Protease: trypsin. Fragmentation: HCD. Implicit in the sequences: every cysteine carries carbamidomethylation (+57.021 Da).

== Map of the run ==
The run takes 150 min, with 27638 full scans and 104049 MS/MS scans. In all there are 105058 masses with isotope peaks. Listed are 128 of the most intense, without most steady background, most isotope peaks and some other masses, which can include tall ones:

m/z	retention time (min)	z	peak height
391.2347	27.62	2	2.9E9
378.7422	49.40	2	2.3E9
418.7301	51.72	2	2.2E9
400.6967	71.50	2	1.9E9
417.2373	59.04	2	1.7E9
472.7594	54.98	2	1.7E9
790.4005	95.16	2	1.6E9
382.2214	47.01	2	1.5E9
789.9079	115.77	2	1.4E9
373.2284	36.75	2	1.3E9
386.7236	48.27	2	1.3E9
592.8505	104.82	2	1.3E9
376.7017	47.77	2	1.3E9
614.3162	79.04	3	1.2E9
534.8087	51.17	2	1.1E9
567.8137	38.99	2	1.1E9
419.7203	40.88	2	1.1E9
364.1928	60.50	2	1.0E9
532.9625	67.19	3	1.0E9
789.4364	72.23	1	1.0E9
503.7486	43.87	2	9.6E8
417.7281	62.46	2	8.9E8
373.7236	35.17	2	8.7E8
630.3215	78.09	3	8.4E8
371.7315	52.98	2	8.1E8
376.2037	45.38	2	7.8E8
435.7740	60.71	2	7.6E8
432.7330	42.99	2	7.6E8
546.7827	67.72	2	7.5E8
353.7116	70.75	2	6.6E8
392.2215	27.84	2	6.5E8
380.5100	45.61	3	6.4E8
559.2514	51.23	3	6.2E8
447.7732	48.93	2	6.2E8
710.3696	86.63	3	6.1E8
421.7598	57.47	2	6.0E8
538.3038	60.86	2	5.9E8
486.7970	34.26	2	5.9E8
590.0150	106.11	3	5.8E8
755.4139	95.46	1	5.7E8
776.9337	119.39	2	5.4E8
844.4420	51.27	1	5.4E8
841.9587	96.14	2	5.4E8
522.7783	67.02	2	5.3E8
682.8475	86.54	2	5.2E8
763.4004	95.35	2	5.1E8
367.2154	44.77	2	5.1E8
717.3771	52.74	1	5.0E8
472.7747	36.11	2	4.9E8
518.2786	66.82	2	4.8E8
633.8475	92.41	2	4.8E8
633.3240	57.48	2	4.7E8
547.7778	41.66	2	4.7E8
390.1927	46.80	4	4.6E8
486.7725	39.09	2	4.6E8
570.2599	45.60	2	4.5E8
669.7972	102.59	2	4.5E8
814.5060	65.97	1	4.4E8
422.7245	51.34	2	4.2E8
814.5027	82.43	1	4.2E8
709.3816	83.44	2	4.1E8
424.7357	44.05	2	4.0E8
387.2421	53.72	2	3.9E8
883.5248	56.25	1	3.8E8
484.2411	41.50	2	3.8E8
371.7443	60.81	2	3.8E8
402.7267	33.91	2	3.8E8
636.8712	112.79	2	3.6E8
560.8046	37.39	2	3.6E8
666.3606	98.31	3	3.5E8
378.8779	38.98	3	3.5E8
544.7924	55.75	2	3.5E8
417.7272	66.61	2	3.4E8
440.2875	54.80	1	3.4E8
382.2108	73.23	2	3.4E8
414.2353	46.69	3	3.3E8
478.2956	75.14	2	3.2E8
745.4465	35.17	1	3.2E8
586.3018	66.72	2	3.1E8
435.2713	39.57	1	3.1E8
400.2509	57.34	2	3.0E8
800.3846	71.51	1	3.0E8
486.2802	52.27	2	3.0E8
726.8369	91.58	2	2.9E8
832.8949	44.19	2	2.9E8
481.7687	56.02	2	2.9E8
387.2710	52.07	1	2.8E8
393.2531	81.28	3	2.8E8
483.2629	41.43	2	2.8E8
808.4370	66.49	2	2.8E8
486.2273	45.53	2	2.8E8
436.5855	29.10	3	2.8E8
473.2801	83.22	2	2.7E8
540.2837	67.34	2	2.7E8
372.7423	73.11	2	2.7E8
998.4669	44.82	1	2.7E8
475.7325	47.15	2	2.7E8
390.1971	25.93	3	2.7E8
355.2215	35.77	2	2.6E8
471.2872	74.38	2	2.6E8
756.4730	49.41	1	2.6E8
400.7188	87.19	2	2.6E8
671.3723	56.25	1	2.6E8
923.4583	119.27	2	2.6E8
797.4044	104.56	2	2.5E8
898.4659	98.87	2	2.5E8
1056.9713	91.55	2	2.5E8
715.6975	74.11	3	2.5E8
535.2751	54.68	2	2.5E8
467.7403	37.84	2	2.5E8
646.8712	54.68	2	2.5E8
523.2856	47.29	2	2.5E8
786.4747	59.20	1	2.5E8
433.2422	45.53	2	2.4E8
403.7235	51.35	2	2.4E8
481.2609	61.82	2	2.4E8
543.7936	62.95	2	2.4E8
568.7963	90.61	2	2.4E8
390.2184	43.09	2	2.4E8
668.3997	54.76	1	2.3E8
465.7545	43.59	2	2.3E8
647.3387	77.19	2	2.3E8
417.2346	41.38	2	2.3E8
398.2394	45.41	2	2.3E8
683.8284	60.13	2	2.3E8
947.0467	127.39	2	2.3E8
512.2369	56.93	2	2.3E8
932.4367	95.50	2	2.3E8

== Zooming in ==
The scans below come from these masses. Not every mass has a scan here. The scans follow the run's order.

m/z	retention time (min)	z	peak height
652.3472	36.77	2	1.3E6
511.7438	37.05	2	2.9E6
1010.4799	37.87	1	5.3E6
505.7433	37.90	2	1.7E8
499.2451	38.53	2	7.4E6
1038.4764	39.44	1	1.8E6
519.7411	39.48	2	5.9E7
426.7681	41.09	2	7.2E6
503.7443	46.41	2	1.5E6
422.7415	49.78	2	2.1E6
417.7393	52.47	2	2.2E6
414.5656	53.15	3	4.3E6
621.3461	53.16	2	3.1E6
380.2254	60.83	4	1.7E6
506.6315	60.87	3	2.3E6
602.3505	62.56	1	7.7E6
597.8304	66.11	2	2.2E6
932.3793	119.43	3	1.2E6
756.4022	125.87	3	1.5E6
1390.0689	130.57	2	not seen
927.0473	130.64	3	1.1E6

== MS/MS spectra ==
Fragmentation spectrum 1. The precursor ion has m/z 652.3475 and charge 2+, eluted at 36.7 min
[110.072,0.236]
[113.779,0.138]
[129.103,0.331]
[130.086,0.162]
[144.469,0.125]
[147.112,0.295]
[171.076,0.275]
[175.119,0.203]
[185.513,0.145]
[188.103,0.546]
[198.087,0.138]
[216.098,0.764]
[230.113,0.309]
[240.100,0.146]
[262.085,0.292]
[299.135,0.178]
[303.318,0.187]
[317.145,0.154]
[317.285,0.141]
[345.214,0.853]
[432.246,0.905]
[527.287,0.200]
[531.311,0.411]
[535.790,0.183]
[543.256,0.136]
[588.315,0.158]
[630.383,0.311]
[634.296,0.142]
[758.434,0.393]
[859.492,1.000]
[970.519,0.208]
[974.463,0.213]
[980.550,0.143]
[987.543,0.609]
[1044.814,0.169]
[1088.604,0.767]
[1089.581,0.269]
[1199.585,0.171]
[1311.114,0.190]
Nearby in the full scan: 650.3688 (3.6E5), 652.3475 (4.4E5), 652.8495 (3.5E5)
Match: NTTQTQVVSPTK
Reliability: confident, 99%
Next best: none found
Fragment assignments: 147.11 [y1 +K], 345.21 [y3 +PT], 432.25 [y4 +S], 531.31 [y5 +V], 630.38 [y6 +V], 758.43 [y7 +Q], 859.49 [y8 +T], 987.54 [y9 +Q], 1088.60 [y10 +T], 216.10 [b2 +NT], 317.15 [b3 +T], 129.10 [y1-H2O], 130.09 [y1-NH3], 970.52 [y9-NH3], 535.79 [y10-H2O++], 198.09 [b2-H2O], 299.14 [b3-H2O], 188.10 [a2], 230.11 [int(TQ)]

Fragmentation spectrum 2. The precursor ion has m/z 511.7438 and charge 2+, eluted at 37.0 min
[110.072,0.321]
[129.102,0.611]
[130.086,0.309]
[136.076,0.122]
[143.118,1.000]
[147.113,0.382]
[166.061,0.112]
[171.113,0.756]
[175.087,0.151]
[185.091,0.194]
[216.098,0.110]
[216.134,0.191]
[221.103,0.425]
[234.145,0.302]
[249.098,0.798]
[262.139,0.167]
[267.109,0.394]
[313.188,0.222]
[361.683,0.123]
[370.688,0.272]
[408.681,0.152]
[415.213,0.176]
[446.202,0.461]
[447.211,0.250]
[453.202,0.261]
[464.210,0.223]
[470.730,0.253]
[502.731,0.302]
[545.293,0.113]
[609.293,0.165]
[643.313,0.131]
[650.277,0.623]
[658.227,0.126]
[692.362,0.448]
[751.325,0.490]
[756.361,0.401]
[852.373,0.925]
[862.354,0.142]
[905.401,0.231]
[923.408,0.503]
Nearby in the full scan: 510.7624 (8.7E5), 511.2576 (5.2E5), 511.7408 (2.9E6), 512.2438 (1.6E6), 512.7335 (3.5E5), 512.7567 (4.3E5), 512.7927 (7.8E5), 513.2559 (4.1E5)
Match: VATTGEW(ox)DK
Reliability: fairly confident, 90%
Next best: none found
Fragment assignments: 147.11 [y1 +K], 262.14 [y2 +D], 464.21 [y3 +W(ox)], 650.28 [y5 +GE], 751.33 [y6 +T], 852.37 [y7 +T], 923.41 [y8 +A], 171.11 [b2 +VA], 129.10 [y1-H2O], 130.09 [y1-NH3], 446.20 [y3-H2O], 905.40 [y8-H2O], 453.20 [y8-H2O++], 143.12 [a2]

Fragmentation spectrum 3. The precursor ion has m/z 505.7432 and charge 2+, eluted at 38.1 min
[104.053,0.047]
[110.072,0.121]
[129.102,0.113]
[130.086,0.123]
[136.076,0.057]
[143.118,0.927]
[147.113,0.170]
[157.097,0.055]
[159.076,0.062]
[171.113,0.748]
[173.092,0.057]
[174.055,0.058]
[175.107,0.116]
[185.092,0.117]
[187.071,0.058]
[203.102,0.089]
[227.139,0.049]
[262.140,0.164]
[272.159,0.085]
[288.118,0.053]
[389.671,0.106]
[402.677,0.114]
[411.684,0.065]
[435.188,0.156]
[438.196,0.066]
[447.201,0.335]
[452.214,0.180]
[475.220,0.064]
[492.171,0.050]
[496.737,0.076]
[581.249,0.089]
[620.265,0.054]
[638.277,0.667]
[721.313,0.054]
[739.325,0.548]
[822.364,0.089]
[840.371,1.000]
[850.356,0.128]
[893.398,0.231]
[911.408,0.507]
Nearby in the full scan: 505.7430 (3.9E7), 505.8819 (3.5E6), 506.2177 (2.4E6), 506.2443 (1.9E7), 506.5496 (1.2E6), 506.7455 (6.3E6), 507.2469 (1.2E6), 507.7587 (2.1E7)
Against scan 2, the neutral mass is about 12.00 Da lighter. Recurring here: that scan's b2, y1 and y2. Moved by the same mass: that scan's y3 to 452.21, y5 to 638.28, y6 to 739.33, y7 to 840.37, y8 to 911.41.
Match: VATTGEW(kyn)DK
Reliability: fairly confident, 90%
Next best: none found
Fragment assignments: 147.11 [y1 +K], 262.14 [y2 +D], 452.21 [y3 +W(kyn)], 638.28 [y5 +GE], 739.33 [y6 +T], 840.37 [y7 +T], 911.41 [y8 +A], 171.11 [b2 +VA], 272.16 [b3 +T], 129.10 [y1-H2O], 130.09 [y1-NH3], 435.19 [y3-NH3], 620.27 [y5-H2O], 721.31 [y6-H2O], 822.36 [y7-H2O], 411.68 [y7-H2O++], 893.40 [y8-H2O], 447.20 [y8-H2O++], 143.12 [a2], 496.74 [parent-H2O++], 159.08 [int(TG)], 173.09 [int(AT)], 175.11 [int(TT-CO)], 185.09 [int(TT-H2O)], 187.07 [int(GE)], 203.10 [int(TT)], 288.12 [int(TGE)], 492.17 [int(GEW(kyn)D)]

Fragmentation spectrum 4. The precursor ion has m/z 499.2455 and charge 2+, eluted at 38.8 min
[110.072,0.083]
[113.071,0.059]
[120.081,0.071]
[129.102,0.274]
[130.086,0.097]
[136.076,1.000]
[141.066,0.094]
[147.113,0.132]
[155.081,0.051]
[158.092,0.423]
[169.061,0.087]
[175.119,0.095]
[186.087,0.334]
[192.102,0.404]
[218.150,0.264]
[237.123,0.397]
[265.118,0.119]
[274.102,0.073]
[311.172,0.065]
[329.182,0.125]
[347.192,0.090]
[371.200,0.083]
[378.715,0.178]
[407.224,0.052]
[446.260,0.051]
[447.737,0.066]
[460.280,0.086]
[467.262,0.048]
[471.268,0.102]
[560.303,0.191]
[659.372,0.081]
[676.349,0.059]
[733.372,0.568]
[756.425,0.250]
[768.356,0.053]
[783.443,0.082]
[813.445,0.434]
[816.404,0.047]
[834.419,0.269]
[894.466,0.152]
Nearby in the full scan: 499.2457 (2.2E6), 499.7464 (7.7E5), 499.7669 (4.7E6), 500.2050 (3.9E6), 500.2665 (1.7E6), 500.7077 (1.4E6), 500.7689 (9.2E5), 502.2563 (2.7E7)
Match: YTGSELEAK
Reliability: confident, 99%
Next best: none found
Fragment assignments: 147.11 [y1 +K], 218.15 [y2 +A], 347.19 [y3 +E], 460.28 [y4 +L], 676.35 [y6 +SE], 733.37 [y7 +G], 834.42 [y8 +T], 265.12 [b2 +YT], 129.10 [y1-H2O], 130.09 [y1-NH3], 329.18 [y3-H2O], 816.40 [y8-H2O], 237.12 [a2], 274.10 [int(GSE)], 136.08 [immonium Y]
Probable second peptide in the scan: NAGPVNVEAK, charge 2, m/z 499.77; its peaks: 186.09 [b2], 446.26 [y4], 560.30 [y5], 659.37 [y6], 756.43 [y7], 813.45 [y8]

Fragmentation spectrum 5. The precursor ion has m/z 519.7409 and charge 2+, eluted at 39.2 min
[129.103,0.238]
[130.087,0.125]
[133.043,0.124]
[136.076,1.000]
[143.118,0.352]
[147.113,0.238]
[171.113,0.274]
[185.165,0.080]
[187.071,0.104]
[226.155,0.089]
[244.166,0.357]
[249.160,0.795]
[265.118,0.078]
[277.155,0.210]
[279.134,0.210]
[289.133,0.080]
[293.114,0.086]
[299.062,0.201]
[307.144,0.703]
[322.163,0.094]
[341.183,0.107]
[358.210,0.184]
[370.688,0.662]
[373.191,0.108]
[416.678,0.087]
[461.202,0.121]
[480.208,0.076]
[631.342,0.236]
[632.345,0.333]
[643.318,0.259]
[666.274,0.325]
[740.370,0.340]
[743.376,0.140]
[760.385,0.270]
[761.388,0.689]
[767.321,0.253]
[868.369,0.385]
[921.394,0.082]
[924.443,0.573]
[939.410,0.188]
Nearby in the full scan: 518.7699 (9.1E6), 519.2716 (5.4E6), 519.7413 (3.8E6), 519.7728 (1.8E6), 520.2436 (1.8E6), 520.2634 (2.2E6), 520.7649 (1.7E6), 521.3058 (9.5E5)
Relative to scan 2, this peptide measures about 15.99 Da heavier. The peaks in common include scan 2's b2 and y1. Shifted by that mass: that scan's y3 to 480.21, y5 to 666.27, y6 to 767.32, y7 to 868.37, y8 to 939.41.
Match: VATTGEW(diox)DK
Reliability: fairly confident, 90%
Next best: none found
Fragment assignments: 147.11 [y1 +K], 480.21 [y3 +W(diox)D], 666.27 [y5 +GE], 767.32 [y6 +T], 868.37 [y7 +T], 939.41 [y8 +A], 171.11 [b2 +VA], 129.10 [y1-H2O], 130.09 [y1-NH3], 921.39 [y8-H2O], 461.20 [y8-H2O++], 143.12 [a2], 244.17 [a3]

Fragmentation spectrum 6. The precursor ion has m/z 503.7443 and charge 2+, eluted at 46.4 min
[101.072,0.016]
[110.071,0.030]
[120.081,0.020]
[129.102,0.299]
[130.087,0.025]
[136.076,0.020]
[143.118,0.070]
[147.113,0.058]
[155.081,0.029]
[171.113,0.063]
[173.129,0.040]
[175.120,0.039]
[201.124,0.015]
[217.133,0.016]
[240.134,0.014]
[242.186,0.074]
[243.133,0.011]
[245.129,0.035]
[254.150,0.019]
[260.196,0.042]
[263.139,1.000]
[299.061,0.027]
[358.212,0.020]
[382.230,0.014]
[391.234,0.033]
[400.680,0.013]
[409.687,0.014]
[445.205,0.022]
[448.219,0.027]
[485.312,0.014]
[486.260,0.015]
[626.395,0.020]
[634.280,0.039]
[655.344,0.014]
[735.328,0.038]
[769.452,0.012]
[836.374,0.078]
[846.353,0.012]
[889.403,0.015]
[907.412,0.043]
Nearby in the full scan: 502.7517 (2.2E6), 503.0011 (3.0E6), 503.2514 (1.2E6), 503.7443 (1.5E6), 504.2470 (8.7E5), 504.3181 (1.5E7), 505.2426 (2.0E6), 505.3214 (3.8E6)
Relative to scan 3, the neutral mass is about 4.00 Da lighter. The peaks in common include that scan's b2 and y1. Shifted by that mass: scan 3's y3 to 448.22, y5 to 634.28, y6 to 735.33, y7 to 836.37, y8 to 907.41.
Match: VATTGEWDK
Reliability: confident, 99%
Next best: none found
Fragment assignments: 147.11 [y1 +K], 448.22 [y3 +WD], 634.28 [y5 +GE], 735.33 [y6 +T], 836.37 [y7 +T], 907.41 [y8 +A], 171.11 [b2 +VA], 129.10 [y1-H2O], 130.09 [y1-NH3], 409.69 [y7-H2O++], 889.40 [y8-H2O], 445.21 [y8-H2O++], 254.15 [b3-H2O], 143.12 [a2]

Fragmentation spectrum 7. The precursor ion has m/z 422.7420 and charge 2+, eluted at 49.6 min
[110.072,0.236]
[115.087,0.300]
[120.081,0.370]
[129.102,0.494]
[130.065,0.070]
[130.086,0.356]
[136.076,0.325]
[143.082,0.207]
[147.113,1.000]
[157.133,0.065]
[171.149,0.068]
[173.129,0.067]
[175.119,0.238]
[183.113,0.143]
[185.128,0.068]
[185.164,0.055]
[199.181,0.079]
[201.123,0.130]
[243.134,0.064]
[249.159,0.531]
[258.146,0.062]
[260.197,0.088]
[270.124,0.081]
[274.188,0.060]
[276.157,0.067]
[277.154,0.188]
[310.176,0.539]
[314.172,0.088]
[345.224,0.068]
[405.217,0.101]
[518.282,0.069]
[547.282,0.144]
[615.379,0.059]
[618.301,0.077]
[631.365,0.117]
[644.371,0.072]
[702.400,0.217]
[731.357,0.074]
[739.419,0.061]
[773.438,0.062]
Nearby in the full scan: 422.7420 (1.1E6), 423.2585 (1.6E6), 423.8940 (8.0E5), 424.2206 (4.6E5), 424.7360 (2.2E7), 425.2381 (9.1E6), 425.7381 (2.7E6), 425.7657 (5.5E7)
Match: AAALELEK
Reliability: confident, 99%
Next best: none found
Fragment assignments: 147.11 [y1 +K], 276.16 [y2 +E], 518.28 [y4 +EL], 631.37 [y5 +L], 702.40 [y6 +A], 773.44 [y7 +A], 143.08 [b2 +AA], 129.10 [y1-H2O], 130.09 [y1-NH3], 258.15 [y2-H2O], 115.09 [a2], 314.17 [int(ALE)]

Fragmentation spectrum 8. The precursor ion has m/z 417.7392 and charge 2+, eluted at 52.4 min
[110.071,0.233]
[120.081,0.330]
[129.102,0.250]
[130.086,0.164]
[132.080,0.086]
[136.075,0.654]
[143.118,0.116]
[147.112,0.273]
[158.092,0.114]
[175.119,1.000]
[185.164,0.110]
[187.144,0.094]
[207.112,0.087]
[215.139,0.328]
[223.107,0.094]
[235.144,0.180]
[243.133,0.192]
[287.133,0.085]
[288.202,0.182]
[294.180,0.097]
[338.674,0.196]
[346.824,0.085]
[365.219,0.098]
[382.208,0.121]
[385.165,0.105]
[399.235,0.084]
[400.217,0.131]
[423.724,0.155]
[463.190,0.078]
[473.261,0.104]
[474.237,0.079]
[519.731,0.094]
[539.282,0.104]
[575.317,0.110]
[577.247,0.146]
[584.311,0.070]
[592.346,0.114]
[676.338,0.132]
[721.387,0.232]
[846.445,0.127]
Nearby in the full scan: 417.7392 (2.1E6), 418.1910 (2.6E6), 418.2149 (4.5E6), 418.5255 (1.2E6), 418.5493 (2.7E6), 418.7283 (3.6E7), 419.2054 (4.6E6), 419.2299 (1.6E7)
Match: IEQVAFK
Reliability: confident, 98%
Next best: none found
Fragment assignments: 147.11 [y1 +K], 294.18 [y2 +F], 365.22 [y3 +A], 592.35 [y5 +QV], 721.39 [y6 +E], 243.13 [b2 +IE], 129.10 [y1-H2O], 130.09 [y1-NH3], 575.32 [y5-NH3], 215.14 [a2], 120.08 [immonium F]

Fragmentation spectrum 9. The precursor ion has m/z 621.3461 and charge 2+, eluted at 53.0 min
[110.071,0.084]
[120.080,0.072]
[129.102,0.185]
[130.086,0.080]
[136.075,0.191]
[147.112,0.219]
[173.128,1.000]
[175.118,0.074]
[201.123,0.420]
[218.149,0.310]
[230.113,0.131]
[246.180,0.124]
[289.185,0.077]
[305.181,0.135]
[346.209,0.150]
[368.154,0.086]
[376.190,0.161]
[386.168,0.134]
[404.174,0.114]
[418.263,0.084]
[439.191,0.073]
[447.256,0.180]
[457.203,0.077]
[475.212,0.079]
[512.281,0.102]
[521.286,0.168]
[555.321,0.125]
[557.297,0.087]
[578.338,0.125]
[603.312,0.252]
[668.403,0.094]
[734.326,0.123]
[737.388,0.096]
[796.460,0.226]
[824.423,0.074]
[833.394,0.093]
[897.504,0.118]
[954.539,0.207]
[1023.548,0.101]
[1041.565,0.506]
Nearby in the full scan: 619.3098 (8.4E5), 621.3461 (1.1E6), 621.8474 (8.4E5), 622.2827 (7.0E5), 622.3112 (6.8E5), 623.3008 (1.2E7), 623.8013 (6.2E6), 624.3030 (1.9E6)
Match: SLSGTGALHISAK
Reliability: confident, 99%
Next best: none found
Fragment assignments: 147.11 [y1 +K], 218.15 [y2 +A], 305.18 [y3 +S], 418.26 [y4 +I], 555.32 [y5 +H], 668.40 [y6 +L], 796.46 [y8 +GA], 897.50 [y9 +T], 954.54 [y10 +G], 1041.57 [y11 +S], 521.29 [y11++], 201.12 [b2 +SL], 824.42 [b9], 129.10 [y1-H2O], 130.09 [y1-NH3], 1023.55 [y11-H2O], 512.28 [y11-H2O++], 173.13 [a2], 230.11 [int(TGA)], 110.07 [immonium H]

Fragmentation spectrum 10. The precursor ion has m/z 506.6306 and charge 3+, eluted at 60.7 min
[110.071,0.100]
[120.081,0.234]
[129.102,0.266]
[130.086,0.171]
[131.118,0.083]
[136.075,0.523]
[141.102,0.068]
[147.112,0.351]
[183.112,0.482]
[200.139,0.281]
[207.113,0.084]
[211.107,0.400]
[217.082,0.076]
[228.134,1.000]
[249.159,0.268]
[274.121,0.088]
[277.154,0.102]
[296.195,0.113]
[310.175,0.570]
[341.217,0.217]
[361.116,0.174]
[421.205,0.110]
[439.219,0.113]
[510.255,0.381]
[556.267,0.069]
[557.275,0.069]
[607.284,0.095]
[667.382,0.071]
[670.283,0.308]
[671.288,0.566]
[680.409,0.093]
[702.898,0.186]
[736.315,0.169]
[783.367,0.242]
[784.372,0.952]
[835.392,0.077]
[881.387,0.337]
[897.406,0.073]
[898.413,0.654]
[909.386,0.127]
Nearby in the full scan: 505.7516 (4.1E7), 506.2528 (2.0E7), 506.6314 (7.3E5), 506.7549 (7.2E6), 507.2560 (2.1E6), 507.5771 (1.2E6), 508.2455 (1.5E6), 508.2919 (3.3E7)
Match: IALRPEILAEHQK
Reliability: leaning, 75%
Next best: something unlisted (doubtful, 25%)
Fragment assignments: 147.11 [y1 +K], 667.38 [y11++], 702.90 [y12++ +A], 680.41 [b6], 129.10 [y1-H2O], 130.09 [y1-NH3], 110.07 [immonium H]

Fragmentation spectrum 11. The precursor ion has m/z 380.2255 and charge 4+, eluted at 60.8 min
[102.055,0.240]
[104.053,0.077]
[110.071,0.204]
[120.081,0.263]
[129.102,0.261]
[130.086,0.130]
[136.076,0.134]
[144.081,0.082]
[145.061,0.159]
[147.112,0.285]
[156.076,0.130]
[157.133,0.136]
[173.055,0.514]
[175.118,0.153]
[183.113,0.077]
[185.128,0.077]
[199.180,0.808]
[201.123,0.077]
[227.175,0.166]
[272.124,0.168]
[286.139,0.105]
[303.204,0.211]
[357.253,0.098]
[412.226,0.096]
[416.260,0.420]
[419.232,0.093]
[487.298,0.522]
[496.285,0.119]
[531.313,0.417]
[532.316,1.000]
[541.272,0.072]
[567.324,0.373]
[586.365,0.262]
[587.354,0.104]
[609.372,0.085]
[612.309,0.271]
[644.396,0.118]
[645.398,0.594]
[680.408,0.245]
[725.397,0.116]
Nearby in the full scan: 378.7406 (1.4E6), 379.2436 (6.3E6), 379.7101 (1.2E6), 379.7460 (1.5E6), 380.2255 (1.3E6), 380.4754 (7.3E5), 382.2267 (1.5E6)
Match: IALRPEILAEHQK
Reliability: confident, 99%
Next best: none found
Fragment assignments: 147.11 [y1 +K], 412.23 [y3 +HQ], 541.27 [y4 +E], 612.31 [y5 +A], 725.40 [y6 +L], 185.13 [b2 +IA], 680.41 [b6], 129.10 [y1-H2O], 130.09 [y1-NH3], 157.13 [a2], 102.06 [immonium E], 110.07 [immonium H]

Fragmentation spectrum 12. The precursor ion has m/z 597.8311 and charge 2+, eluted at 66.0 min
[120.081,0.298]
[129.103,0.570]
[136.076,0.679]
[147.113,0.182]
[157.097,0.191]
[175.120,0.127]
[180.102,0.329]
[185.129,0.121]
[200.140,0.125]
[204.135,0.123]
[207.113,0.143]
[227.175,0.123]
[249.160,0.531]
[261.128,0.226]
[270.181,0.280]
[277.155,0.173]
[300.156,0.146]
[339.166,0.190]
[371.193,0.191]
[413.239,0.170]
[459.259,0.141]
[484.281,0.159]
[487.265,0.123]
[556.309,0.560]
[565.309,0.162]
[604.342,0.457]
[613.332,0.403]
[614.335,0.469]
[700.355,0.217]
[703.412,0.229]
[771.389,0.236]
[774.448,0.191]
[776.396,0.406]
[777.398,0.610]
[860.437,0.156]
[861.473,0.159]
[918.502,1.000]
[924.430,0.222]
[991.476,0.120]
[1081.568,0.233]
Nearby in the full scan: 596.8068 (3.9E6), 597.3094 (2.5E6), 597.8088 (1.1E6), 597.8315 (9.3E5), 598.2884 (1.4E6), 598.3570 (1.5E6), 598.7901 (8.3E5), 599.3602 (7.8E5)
Match: IYGSAVGSLATR
Reliability: confident, 99%
Next best: none found
Fragment assignments: 175.12 [y1 +R], 604.34 [y6], 703.41 [y7 +V], 774.45 [y8 +A], 861.47 [y9 +S], 918.50 [y10 +G], 1081.57 [y11 +Y], 277.16 [b2 +IY], 249.16 [a2], 136.08 [immonium Y]

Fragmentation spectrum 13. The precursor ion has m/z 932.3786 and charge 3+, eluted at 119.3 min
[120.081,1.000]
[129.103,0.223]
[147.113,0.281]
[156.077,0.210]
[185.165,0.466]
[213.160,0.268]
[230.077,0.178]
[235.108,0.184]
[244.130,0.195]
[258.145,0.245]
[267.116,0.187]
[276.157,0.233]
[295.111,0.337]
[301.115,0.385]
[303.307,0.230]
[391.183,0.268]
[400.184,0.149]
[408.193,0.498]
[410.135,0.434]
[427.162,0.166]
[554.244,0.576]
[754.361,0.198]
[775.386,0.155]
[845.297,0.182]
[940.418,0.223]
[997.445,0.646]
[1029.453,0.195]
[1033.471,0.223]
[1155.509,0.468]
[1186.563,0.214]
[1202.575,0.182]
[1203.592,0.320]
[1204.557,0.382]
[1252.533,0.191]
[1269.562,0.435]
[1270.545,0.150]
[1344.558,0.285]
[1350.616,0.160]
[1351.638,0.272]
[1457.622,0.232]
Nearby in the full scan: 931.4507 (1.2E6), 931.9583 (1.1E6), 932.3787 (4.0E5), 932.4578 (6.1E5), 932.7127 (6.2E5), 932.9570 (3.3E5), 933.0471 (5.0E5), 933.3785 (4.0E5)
Match: DFM(ox)CQFGDFTNFNGTGGESIYDEK
Reliability: fairly confident, 90%
Next best: none found
Fragment assignments: 147.11 [y1 +K], 276.16 [y2 +E], 391.18 [y3 +D], 554.24 [y4 +Y], 754.36 [y6 +SI], 940.42 [y8 +GE], 997.45 [y9 +G], 1155.51 [y11 +GT], 1269.56 [y12 +N], 410.14 [b3 +DFM(ox)], 845.30 [b6 +CQF], 129.10 [y1-H2O], 258.15 [y2-H2O], 1252.53 [y12-NH3], 235.11 [a2], 267.12 [int(FM(ox)-CO)], 295.11 [int(FM(ox))], 120.08 [immonium F]

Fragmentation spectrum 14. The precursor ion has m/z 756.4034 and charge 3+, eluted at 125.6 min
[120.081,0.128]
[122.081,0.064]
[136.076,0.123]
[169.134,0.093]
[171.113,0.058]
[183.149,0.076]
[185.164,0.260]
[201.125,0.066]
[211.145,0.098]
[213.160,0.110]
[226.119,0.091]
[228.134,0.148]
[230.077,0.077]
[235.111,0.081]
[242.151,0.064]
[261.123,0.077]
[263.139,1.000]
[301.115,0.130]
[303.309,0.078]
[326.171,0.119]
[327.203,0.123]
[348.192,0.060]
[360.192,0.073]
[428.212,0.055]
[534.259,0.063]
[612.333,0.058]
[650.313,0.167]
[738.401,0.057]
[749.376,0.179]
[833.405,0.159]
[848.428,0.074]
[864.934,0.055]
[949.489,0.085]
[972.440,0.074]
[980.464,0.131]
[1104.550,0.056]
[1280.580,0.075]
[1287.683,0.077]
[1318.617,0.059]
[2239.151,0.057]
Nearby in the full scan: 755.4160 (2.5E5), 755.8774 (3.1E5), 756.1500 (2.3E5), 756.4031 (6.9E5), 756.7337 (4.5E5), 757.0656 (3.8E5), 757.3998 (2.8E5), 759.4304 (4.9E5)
Match: no reliable match

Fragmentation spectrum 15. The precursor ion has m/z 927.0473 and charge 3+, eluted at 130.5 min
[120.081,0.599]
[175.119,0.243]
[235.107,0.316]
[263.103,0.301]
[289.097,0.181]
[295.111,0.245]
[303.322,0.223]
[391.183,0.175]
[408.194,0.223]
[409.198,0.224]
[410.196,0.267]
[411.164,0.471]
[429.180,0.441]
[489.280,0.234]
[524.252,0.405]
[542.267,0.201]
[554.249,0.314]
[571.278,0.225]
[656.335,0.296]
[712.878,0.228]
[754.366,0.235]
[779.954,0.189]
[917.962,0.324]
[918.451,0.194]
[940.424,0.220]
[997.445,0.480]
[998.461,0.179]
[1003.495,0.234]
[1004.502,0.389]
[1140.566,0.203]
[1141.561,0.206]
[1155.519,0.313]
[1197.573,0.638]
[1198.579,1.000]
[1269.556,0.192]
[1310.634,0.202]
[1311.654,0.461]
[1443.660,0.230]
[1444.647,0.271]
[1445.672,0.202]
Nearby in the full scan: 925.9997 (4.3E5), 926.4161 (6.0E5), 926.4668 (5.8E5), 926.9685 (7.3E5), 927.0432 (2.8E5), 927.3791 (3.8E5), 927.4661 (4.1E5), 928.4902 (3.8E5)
Relative to scan 13, the neutral mass is about 15.99 Da lighter. The peaks in common include scan 13's y3, y4, y6, y8, y9, y11 and y12.
Match: DFMCQFGDFTNFNGTGGESIYDEK
Reliability: fairly confident, 90%
Next best: none found
Fragment assignments: 391.18 [y3 +DEK], 554.25 [y4 +Y], 754.37 [y6 +SI], 940.42 [y8 +GE], 997.45 [y9 +G], 1155.52 [y11 +GT], 1269.56 [y12 +N], 263.10 [b2 +DF], 235.11 [a2], 120.08 [immonium F]

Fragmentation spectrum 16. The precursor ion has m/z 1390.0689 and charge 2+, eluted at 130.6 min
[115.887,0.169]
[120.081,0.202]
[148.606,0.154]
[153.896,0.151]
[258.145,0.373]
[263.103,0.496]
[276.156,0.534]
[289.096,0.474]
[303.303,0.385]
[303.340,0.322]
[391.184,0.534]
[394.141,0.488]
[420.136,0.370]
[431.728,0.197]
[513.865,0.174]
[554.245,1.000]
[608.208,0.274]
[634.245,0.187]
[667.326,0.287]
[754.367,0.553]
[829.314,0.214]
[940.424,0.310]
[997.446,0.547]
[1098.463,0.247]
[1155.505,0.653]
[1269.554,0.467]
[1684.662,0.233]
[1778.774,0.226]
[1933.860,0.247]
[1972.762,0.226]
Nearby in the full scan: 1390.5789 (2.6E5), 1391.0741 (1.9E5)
The same neutral mass as scan 15, in a different charge state and at about the same time. Shared peaks include that scan's b2, y3, y4, y6, y8, y9, y11 and y12.
Match: DFMCQFGDFTNFNGTGGESIYDEK
Reliability: confident, 99%
Next best: none found
Fragment assignments: 276.16 [y2 +EK], 391.18 [y3 +D], 554.25 [y4 +Y], 667.33 [y5 +I], 754.37 [y6 +S], 940.42 [y8 +GE], 997.45 [y9 +G], 1155.51 [y11 +GT], 1269.55 [y12 +N], 1778.77 [y16], 263.10 [b2 +DF], 394.14 [b3 +M], 829.31 [b6 +CQF], 258.15 [y2-H2O], 289.10 [int(CQ)], 420.14 [int(MCQ)], 120.08 [immonium F]

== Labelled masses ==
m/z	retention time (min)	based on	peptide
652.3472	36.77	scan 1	NTTQTQVVSPTK
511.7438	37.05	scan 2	VATTGEW(ox)DK
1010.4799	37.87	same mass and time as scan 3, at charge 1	VATTGEW(kyn)DK
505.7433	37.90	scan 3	VATTGEW(kyn)DK
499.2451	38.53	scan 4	YTGSELEAK
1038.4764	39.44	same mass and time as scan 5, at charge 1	VATTGEW(diox)DK
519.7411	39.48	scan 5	VATTGEW(diox)DK
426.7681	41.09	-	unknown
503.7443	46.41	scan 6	VATTGEWDK
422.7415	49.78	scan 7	AAALELEK
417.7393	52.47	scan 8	IEQVAFK
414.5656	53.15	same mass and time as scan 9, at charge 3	SLSGTGALHISAK
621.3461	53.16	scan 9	SLSGTGALHISAK
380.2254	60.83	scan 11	IALRPEILAEHQK
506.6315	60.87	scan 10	IALRPEILAEHQK (uncertain)
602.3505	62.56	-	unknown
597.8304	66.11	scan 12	IYGSAVGSLATR
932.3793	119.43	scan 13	DFM(ox)CQFGDFTNFNGTGGESIYDEK
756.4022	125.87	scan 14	unknown
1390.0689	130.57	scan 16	DFMCQFGDFTNFNGTGGESIYDEK
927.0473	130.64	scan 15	DFMCQFGDFTNFNGTGGESIYDEK